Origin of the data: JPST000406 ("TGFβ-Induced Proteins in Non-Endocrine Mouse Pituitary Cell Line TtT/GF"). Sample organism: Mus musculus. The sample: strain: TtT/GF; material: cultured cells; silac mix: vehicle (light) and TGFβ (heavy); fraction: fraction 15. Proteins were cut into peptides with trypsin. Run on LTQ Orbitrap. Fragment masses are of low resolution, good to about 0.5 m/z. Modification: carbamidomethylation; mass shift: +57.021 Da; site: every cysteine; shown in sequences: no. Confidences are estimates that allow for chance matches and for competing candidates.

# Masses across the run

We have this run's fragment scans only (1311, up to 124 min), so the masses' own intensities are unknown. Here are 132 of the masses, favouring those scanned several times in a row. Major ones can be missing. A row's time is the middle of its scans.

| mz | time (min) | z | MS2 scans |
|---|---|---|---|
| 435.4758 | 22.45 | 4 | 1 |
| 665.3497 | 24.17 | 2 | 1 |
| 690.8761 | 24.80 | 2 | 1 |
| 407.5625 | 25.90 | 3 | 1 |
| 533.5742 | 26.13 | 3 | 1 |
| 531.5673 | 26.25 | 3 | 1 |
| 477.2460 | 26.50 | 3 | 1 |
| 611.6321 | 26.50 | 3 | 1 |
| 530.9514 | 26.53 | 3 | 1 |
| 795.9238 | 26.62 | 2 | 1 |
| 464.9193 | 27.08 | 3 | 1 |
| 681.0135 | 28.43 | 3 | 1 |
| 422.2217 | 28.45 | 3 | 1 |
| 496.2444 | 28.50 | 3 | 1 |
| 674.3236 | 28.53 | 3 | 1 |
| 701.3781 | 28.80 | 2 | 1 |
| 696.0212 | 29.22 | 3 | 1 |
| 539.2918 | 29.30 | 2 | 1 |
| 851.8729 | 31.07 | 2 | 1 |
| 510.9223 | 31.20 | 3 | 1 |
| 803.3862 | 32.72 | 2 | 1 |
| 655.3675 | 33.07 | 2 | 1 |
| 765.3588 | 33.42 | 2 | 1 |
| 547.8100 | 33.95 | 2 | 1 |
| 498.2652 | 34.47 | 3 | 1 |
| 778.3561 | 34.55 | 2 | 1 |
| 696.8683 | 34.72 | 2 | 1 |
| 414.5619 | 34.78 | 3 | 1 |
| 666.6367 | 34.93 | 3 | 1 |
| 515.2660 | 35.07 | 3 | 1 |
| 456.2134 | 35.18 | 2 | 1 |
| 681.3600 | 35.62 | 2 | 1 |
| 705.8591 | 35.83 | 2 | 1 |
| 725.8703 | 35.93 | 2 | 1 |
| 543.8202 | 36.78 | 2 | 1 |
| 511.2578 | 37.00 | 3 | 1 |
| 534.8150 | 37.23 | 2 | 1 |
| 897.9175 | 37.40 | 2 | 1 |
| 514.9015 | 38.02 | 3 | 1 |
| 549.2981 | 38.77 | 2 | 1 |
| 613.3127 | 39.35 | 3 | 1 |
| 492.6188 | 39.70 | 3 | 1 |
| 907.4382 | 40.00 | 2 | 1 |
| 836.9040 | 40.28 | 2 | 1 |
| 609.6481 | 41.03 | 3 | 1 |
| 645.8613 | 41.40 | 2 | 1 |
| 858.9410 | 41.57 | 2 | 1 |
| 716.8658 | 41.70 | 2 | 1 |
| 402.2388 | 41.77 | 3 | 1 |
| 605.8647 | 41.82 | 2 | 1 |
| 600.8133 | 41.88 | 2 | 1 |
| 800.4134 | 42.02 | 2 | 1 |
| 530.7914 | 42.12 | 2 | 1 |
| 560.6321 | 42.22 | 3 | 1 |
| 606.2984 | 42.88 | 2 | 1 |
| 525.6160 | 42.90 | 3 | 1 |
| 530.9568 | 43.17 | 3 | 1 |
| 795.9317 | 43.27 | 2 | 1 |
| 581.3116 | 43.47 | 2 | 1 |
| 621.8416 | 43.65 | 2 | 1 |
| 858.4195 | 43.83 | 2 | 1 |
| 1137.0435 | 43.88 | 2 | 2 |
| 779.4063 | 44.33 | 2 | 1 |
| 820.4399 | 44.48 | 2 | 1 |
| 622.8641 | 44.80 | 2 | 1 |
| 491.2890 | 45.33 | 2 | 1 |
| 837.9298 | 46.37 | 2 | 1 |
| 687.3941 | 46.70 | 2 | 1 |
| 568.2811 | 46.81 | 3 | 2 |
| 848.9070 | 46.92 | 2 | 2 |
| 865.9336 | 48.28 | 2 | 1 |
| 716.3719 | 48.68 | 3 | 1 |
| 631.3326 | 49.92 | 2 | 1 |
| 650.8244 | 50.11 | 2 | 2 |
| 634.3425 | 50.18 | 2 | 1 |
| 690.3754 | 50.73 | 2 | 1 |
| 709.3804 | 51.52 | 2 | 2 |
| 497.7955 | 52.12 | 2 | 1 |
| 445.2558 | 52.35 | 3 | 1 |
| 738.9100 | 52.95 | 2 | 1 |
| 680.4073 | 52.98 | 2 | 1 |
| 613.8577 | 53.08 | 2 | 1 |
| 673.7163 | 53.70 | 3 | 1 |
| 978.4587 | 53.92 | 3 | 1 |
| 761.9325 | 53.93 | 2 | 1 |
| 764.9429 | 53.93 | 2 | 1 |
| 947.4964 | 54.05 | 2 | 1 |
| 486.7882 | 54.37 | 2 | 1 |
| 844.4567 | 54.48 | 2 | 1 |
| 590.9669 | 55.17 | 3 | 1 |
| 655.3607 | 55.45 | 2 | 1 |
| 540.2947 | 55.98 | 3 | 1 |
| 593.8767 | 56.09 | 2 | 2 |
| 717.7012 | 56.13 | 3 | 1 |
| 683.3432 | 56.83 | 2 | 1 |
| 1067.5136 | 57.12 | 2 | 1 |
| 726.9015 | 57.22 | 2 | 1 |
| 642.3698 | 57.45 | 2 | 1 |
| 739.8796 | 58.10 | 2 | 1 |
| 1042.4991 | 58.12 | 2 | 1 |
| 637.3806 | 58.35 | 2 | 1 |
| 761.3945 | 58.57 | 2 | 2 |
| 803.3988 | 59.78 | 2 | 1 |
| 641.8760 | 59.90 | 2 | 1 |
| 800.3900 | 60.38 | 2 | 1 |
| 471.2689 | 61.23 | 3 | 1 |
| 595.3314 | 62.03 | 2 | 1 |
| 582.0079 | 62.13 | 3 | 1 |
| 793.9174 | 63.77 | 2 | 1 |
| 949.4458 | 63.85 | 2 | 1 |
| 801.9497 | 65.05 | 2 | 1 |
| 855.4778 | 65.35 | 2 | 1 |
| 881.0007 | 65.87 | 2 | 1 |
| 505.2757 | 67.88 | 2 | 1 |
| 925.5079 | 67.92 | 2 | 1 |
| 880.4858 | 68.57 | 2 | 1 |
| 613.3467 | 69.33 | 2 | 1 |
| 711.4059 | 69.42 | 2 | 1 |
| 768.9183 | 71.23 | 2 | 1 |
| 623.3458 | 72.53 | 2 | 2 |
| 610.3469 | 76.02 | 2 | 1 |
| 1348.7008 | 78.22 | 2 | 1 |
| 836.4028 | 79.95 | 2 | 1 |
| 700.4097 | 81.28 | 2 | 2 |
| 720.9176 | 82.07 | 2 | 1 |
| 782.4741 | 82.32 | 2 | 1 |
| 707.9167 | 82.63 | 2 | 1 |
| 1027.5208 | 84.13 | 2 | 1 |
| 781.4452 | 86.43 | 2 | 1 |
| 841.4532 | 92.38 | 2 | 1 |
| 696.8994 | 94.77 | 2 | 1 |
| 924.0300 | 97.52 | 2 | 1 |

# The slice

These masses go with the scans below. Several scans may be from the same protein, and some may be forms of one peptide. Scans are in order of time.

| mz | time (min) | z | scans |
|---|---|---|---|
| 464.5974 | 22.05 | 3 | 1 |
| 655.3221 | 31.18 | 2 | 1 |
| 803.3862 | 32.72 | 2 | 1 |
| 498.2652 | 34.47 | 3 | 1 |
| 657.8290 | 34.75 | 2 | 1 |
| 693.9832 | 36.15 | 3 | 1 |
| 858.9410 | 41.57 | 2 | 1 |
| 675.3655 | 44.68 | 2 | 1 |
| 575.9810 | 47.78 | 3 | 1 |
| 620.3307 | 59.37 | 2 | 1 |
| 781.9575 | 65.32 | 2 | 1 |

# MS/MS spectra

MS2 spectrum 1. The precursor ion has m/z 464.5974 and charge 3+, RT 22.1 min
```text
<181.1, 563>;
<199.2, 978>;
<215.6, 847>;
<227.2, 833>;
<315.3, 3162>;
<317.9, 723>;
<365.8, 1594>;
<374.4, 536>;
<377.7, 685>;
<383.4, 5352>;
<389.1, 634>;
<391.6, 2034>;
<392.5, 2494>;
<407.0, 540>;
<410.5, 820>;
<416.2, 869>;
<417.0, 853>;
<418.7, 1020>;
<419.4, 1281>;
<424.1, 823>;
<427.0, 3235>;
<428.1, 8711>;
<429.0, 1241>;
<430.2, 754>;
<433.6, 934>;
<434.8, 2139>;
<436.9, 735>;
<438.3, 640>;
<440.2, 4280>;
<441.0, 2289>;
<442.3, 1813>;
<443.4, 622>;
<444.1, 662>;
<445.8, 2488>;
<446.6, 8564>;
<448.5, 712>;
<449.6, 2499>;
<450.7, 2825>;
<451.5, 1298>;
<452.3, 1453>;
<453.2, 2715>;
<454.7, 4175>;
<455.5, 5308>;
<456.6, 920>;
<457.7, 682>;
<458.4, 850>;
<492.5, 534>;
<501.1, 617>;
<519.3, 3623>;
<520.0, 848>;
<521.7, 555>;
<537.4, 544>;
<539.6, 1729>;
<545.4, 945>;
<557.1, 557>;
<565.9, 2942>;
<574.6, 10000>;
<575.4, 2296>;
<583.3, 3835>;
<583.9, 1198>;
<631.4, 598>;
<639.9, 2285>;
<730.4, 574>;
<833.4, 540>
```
Top candidate: LLQHGINADDK(+6)R(+6)
Confidence in the match: 0.99
Close rivals: none
Labelled peaks: 583.3 y10^2+, 519.3 y9^2+, 427.0 y11^3+, 315.3 y2, 450.7 y8^2+, 639.9 y11^2+, 539.6 b10^2+, 365.8 y6^2+, 199.2 a2, 545.4 y4, 227.2 b2, 424.1 b8^2+, 730.4 y6, 181.1 y1

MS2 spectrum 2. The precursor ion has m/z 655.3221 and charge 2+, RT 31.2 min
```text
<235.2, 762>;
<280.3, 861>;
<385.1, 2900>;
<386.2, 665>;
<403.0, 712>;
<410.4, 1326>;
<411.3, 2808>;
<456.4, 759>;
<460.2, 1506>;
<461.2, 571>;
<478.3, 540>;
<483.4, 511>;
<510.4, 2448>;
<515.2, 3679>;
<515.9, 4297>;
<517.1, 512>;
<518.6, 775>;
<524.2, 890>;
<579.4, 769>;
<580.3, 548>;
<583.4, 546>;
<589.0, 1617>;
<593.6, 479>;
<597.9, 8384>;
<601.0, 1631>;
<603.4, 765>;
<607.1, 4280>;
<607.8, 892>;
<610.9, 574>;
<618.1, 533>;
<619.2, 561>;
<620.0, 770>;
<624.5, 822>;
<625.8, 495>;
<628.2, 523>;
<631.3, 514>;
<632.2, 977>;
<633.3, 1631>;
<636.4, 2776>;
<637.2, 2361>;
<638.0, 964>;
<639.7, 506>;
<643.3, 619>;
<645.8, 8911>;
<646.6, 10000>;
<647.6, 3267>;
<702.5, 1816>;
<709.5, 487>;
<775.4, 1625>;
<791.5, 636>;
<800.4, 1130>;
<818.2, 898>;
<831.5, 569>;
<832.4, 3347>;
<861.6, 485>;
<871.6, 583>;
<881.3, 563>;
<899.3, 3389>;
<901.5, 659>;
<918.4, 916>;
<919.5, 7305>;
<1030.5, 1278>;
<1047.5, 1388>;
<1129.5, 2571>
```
Top candidate: DFQSGQHVMVR(+6)
Confidence in the match: 0.99
Close rivals: none
Labelled peaks: 646.6 precursor-18^2+, 597.9 y10^2+, 919.5 y8, 515.9 b9^2+, 899.3 b8, 832.4 y7, 411.3 y3, 1129.5 b10, 510.4 y4, 775.4 y6, 589.0 y10-18^2+, 460.2 b4-18 or y8^2+, 1047.5 y9, 1030.5 b9, 800.4 b7, 524.2 y9^2+, 280.3 y2, 235.2 a2, 901.5 y8-18, 881.3 b8-18, 478.3 b4

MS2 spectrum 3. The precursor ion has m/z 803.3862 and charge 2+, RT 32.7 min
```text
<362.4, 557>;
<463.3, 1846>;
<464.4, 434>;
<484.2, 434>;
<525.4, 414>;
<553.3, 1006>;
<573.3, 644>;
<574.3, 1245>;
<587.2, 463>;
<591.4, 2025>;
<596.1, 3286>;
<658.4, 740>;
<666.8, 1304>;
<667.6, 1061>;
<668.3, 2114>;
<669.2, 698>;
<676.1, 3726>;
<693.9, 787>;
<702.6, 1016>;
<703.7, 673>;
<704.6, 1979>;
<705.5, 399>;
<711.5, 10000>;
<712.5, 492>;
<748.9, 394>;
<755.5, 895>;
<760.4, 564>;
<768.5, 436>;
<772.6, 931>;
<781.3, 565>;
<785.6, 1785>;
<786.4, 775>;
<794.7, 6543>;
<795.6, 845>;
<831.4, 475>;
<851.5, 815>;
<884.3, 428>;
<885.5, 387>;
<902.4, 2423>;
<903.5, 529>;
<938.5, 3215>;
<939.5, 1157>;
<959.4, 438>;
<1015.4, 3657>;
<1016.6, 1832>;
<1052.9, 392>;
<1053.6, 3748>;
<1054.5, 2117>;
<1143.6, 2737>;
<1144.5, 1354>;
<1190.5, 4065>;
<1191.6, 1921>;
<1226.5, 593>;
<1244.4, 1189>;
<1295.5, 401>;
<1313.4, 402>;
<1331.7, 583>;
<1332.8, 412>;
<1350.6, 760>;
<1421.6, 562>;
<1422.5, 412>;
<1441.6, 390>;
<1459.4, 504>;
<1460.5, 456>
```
Top candidate: AIACHDSFIQTSQK
Confidence in the match: 0.99
Close rivals: none
Labelled peaks: 711.5 y12^2+, 794.7 precursor-18^2+, 1190.5 y10, 1053.6 y9, 676.1 y11^2+, 1015.4 b9, 596.1 y10^2+, 938.5 y8, 1143.6 b10, 902.4 b8, 1054.5 y9 iso1, 668.3 b6, 591.4 y5, 1191.6 y10 iso1, 463.3 y4, 1016.6 b9 iso1, 1144.5 b10 iso1, 666.8 y11-18^2+ or b12^2+, 574.3 y5-17, 939.5 y8 iso1, 553.3 b5, 755.5 b7, 851.5 y7, 1350.6 y11, 669.2 b6 iso1, 573.3 y5-18, 1226.5 b11-18, 1331.7 b12, 1421.6 y12, 362.4 y3, 903.5 b8 iso1, 464.4 y4 iso1, 884.3 b8-18, 525.4 a5, 1422.5 y12 iso1, 1332.8 b12 iso1, 1441.6 b13-18

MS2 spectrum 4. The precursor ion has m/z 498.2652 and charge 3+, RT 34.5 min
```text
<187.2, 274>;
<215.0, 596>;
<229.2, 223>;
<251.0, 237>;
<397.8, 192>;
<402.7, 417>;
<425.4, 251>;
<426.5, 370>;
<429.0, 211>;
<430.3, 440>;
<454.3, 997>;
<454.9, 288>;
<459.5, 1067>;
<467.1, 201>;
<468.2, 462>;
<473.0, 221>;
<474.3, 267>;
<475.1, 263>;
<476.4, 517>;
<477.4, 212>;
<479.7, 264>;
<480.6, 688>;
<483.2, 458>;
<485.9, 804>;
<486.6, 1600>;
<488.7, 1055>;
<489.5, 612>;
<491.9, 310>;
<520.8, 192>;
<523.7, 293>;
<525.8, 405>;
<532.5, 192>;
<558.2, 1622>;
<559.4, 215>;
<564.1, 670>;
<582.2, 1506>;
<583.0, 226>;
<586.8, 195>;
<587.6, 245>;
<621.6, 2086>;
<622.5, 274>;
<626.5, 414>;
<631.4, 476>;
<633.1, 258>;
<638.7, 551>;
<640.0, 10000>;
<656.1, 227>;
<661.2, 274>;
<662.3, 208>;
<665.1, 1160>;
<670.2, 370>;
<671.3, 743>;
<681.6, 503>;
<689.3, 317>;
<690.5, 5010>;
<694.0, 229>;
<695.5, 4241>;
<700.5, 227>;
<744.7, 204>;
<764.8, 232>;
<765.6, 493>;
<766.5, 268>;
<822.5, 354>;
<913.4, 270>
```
Top candidate: LTDIHGNALQYNK(+6)
Confidence in the match: 0.99
Close rivals: none
Labelled peaks: 640.0 y11^2+, 690.5 y12^2+, 558.2 y4, 582.2 y10^2+, 671.3 y5, 215.0 b2, 468.2 b9^2+, 430.3 y3, 525.8 y9^2+, 822.5 b8, 913.4 y8, 559.4 y4 iso1

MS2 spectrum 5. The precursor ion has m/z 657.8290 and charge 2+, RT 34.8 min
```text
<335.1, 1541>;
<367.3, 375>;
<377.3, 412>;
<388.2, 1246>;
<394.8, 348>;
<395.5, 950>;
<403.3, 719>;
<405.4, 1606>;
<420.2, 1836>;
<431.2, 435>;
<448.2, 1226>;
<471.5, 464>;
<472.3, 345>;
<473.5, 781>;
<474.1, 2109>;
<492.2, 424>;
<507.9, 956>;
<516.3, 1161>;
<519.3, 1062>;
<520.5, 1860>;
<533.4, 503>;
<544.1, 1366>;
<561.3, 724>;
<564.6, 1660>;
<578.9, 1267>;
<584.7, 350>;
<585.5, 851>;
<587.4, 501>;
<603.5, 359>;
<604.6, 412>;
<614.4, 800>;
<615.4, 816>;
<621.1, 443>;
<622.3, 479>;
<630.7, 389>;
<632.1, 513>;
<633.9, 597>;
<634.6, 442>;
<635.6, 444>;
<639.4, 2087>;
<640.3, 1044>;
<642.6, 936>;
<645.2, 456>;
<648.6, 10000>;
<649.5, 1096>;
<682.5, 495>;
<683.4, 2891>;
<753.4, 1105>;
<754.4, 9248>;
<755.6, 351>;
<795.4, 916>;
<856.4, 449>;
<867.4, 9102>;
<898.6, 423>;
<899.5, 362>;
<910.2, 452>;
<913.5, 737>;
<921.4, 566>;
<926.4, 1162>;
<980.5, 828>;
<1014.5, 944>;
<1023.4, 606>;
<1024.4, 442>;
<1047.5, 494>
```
Top candidate: YGNIIAYDHSR(+6)
Confidence in the match: 0.99
Close rivals: none
Labelled peaks: 648.6 precursor-18^2+, 754.4 y6, 867.4 y7, 683.4 y5, 520.5 y4, 420.2 a4, 405.4 y3, 335.1 b3, 388.2 y3-17, 448.2 b4, 795.4 b7, 980.5 y8, 615.4 b6-17, 614.4 b6-18, 561.3 b5, 533.4 a5, 1047.5 b9, 431.2 b4-17

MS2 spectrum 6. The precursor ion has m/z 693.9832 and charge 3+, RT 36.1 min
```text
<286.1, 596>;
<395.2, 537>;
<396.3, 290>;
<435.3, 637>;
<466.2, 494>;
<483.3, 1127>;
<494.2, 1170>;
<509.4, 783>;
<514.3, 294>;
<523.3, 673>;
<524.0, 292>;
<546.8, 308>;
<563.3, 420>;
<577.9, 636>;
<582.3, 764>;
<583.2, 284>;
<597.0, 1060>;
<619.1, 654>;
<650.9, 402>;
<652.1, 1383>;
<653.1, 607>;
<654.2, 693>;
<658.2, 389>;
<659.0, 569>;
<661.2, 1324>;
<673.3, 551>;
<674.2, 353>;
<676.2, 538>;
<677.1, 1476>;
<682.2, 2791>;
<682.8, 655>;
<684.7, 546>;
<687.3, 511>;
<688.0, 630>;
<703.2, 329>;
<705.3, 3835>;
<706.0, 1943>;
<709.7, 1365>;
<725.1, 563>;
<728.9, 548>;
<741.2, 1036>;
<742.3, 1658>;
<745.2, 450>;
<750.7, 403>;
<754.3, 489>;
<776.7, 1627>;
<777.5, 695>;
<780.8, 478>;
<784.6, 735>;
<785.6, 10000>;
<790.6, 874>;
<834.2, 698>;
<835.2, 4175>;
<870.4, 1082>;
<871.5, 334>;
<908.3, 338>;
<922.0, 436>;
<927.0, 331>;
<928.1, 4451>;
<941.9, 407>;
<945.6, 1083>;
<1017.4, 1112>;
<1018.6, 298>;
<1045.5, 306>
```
Top candidate: QPGEVCGPTHFQCVSTNR(+6)
Confidence in the match: 0.99
Close rivals: none
Labelled peaks: 785.6 y13^2+, 928.1 y16^2+, 835.2 y14^2+, 705.3 y12^2+, 742.3 y6, 677.1 y11^2+, 494.2 b5-17, 483.3 y4, 1017.4 y8, 870.4 y7, 597.0 b11-18^2+, 582.3 y5, 654.2 b6-17, 577.9 y9^2+, 466.2 y4-17, 871.5 y7 iso1, 1018.6 y8 iso1, 583.2 y5 iso1

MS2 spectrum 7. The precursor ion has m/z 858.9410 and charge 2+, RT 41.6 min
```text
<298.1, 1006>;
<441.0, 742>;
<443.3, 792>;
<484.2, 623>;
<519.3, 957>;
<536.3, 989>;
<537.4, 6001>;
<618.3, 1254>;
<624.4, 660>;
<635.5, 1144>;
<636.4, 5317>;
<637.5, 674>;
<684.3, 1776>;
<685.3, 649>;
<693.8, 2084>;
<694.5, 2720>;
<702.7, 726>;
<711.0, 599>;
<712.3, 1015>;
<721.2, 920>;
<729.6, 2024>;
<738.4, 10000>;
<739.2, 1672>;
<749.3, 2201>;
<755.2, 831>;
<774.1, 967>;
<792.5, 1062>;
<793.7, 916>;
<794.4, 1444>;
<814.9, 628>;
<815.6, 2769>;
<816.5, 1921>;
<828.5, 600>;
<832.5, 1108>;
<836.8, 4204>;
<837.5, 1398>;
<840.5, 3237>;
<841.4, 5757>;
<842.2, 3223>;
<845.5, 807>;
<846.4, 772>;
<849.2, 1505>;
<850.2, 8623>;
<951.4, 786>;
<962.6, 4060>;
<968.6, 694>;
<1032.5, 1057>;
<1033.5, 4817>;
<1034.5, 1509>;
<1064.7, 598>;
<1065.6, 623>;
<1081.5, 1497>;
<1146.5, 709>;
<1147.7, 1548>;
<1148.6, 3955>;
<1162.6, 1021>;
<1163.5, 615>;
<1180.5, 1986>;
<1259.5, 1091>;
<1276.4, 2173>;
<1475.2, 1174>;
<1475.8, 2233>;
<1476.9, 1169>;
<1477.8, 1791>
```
Top candidate: LQAQQDAVNIVCHSK(+6)
Confidence in the match: 0.99
Close rivals: none
Labelled peaks: 738.4 y13^2+ or b7-17, 850.2 precursor-18^2+, 537.4 y4, 636.4 y5, 1033.5 y9, 962.6 y8, 1148.6 y10, 1475.8 y13, 749.3 y6, 1276.4 y11, 1180.5 b11, 1477.8 b13, 684.3 b6, 1034.5 y9 iso1, 1081.5 b10, 837.5 b8-17, 618.3 y5-18, 1476.9 y13 iso1, 1259.5 y11-17, 1162.6 b11-18, 519.3 y4-18, 755.2 b7, 951.4 b9-17, 702.7 y12^2+, 968.6 b9, 637.5 y5 iso1, 685.3 b6 iso1, 1064.7 b10-17

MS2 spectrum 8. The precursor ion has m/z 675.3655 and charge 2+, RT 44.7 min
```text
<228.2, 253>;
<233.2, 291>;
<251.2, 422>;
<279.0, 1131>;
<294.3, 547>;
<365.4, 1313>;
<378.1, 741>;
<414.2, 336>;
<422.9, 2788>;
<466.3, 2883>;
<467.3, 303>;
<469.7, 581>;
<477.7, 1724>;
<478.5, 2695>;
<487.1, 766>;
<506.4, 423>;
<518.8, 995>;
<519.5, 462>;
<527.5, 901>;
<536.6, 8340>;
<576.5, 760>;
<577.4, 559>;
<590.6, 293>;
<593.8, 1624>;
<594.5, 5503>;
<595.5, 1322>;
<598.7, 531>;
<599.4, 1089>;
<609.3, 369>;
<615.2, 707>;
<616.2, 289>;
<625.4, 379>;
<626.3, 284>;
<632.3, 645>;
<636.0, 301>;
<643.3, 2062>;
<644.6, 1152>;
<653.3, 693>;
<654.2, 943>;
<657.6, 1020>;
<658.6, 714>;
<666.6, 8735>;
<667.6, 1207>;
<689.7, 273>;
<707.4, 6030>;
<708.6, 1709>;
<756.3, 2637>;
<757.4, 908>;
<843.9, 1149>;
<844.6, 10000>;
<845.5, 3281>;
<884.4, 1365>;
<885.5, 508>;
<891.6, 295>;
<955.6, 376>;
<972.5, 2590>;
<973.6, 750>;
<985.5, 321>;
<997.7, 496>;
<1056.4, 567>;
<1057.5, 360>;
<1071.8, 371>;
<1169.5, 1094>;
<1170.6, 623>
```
Top candidate: YDVQHLQTALR(+6)
Confidence in the match: 0.99
Close rivals: none
Labelled peaks: 844.6 y7, 666.6 precursor-18^2+, 536.6 y9^2+, 707.4 y6, 594.5 y5, 845.5 y7 iso1, 466.3 y4, 422.9 y7^2+, 756.3 b6, 972.5 y8, 643.3 b5, 477.7 y8-18^2+, 708.6 y6 iso1, 593.8 y10^2+, 884.4 b7, 595.5 y5 iso1, 365.4 y3, 279.0 b2, 1169.5 b10, 757.4 b6 iso1, 527.5 y9-18^2+, 973.6 y8 iso1, 378.1 b3, 615.2 a5, 1170.6 b10 iso1, 1056.4 b9, 294.3 y2, 885.5 b7 iso1, 251.2 a2, 625.4 b5-18, 955.6 y8-17, 1057.5 b9 iso1, 985.5 b8, 467.3 y4 iso1

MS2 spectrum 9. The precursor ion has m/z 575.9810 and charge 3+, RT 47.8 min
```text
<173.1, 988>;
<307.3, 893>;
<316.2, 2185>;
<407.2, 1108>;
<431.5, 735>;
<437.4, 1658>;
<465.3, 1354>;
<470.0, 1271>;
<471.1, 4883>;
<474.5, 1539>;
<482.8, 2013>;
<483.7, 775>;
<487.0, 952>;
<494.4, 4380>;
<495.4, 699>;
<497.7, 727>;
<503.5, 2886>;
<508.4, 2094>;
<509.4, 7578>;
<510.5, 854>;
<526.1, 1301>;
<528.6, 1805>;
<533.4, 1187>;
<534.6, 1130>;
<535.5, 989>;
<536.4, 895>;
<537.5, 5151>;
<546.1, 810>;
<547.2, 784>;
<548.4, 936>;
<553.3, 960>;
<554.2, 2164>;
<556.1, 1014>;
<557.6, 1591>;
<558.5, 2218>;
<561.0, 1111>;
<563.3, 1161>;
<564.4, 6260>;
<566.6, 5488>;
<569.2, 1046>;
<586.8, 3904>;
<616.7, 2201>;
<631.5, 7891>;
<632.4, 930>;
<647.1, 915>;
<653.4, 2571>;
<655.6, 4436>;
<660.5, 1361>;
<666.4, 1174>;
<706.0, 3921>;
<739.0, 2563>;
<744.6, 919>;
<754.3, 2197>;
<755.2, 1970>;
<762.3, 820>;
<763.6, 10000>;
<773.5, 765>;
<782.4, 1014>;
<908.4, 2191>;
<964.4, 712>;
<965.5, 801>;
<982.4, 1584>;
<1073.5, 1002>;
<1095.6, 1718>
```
Top candidate: SLDTHVTNNLHSIIR(+6)
Confidence in the match: 0.99
Close rivals: none
Labelled peaks: 763.6 y13^2+, 631.5 y5, 509.4 y13^3+, 537.5 y9^2+, 471.1 y12^3+, 655.6 y11^2+, 494.4 y4, 706.0 y12^2+, 586.8 y10^2+, 653.4 b6, 754.3 b7, 316.2 b3, 554.2 b5, 482.8 b9-18^2+, 1095.6 b10, 982.4 b9, 660.5 b12^2+, 407.2 y3, 1073.5 y9, 173.1 a2, 487.0 y8^2+, 548.4 b10^2+, 632.4 y5 iso1, 744.6 y6, 773.5 b14^2+, 964.4 b9-18, 495.4 y4 iso1

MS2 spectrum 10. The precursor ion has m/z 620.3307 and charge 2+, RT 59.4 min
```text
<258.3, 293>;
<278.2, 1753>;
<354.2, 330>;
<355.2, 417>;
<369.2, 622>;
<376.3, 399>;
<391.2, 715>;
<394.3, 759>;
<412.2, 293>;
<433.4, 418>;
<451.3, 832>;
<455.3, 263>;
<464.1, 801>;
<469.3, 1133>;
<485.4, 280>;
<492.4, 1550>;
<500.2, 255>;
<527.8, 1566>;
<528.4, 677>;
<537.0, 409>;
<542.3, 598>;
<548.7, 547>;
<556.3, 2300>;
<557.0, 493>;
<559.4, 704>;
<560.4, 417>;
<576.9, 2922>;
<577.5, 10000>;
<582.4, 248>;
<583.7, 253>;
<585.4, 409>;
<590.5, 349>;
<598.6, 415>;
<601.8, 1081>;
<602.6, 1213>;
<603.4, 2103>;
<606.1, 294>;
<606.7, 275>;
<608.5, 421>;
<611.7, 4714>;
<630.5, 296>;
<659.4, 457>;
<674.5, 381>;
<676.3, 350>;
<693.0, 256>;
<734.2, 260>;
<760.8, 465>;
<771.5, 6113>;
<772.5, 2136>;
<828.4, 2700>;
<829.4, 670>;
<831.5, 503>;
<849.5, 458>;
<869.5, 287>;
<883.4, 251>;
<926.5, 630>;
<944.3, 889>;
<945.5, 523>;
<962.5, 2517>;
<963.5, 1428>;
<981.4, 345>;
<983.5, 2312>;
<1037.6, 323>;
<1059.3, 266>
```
Top candidate: AGGPEGPPWLPR(+6)
Confidence in the match: 0.99
Close rivals: none
Labelled peaks: 577.5 y4, 771.5 y6, 611.7 precursor-18^2+, 828.4 y7, 962.5 b10, 556.3 y10^2+, 772.5 y6 iso1, 278.2 y2, 527.8 y9^2+, 963.5 b10 iso1, 469.3 b6, 944.3 b10-18, 451.3 b6-18, 394.3 b5-18, 391.2 y3, 829.4 y7 iso1, 945.5 b10-18 iso1, 831.5 b9-18, 849.5 b9, 674.5 y5, 1037.6 y9-17, 412.2 b5

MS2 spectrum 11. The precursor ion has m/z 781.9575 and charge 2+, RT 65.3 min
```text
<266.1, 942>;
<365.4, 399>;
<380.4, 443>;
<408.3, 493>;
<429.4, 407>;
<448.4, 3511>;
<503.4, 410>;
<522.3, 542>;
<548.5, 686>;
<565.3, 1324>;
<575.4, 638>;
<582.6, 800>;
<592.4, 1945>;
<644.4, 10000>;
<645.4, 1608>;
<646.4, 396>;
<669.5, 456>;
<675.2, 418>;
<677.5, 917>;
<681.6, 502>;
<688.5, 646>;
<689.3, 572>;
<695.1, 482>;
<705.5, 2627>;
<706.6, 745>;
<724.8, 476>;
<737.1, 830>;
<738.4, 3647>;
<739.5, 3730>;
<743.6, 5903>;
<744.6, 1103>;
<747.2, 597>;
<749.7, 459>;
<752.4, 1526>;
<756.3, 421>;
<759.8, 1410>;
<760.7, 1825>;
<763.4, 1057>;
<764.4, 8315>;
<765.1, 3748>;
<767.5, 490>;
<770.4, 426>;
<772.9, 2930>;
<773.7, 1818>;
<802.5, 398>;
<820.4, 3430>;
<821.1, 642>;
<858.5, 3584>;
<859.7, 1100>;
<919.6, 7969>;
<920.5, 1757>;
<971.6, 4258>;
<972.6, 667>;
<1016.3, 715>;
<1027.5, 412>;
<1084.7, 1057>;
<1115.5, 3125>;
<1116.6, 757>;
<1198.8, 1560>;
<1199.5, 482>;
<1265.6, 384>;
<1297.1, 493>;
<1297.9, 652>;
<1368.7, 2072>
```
Top candidate: GHAVNLLDVPVPVAR(+6)
Confidence in the match: 0.99
Close rivals: none
Labelled peaks: 644.4 y6, 919.6 b9, 743.6 y7, 971.6 y9, 858.5 y8, 448.4 y4, 820.4 b8, 1115.5 b11, 772.9 precursor-18^2+, 705.5 b7, 1368.7 y13, 592.4 b6, 920.5 b9 iso1, 645.4 y6 iso1, 1198.8 y11, 744.6 y7 iso1, 859.7 y8 iso1, 1084.7 y10, 266.1 b3, 677.5 a7, 1116.6 b11 iso1, 706.6 b7 iso1, 972.6 y9 iso1, 1297.9 y12, 688.5 b7-17, 575.4 b6-17, 365.4 b4, 802.5 b8-18

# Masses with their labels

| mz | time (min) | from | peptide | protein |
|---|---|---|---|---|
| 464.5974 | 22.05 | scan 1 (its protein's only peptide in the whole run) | LLQHGINADDK(+6)R(+6) | Ipo9 (rests on one peptide) |
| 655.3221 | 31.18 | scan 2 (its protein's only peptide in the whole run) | DFQSGQHVMVR(+6) | Nsf (rests on one peptide) |
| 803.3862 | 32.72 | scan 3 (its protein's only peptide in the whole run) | AIACHDSFIQTSQK | S100a11 (rests on one peptide) |
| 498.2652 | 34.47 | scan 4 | LTDIHGNALQYNK(+6) | Bpnt1 |
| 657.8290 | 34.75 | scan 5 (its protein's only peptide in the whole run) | YGNIIAYDHSR(+6) | Ptprk (or a close relative) (rests on one peptide) |
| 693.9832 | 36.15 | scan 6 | QPGEVCGPTHFQCVSTNR(+6) | Hspg2 |
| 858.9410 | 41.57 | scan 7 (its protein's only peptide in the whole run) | LQAQQDAVNIVCHSK(+6) | Psmd4 (rests on one peptide) |
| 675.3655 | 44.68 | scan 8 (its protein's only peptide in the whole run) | YDVQHLQTALR(+6) | Gosr2 (rests on one peptide) |
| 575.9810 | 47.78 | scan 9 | SLDTHVTNNLHSIIR(+6) | Ttll12 |
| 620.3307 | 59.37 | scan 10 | AGGPEGPPWLPR(+6) | Ttll12 |
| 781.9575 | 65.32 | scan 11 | GHAVNLLDVPVPVAR(+6) | Dnm1l |

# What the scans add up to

- Scans 9 and 10: 2 peptides of Tubulin--tyrosine ligase-like protein 12 (Ttll12, Q3UDE2). These scans cover residues 373-384 and 421-435 of its 639 residues.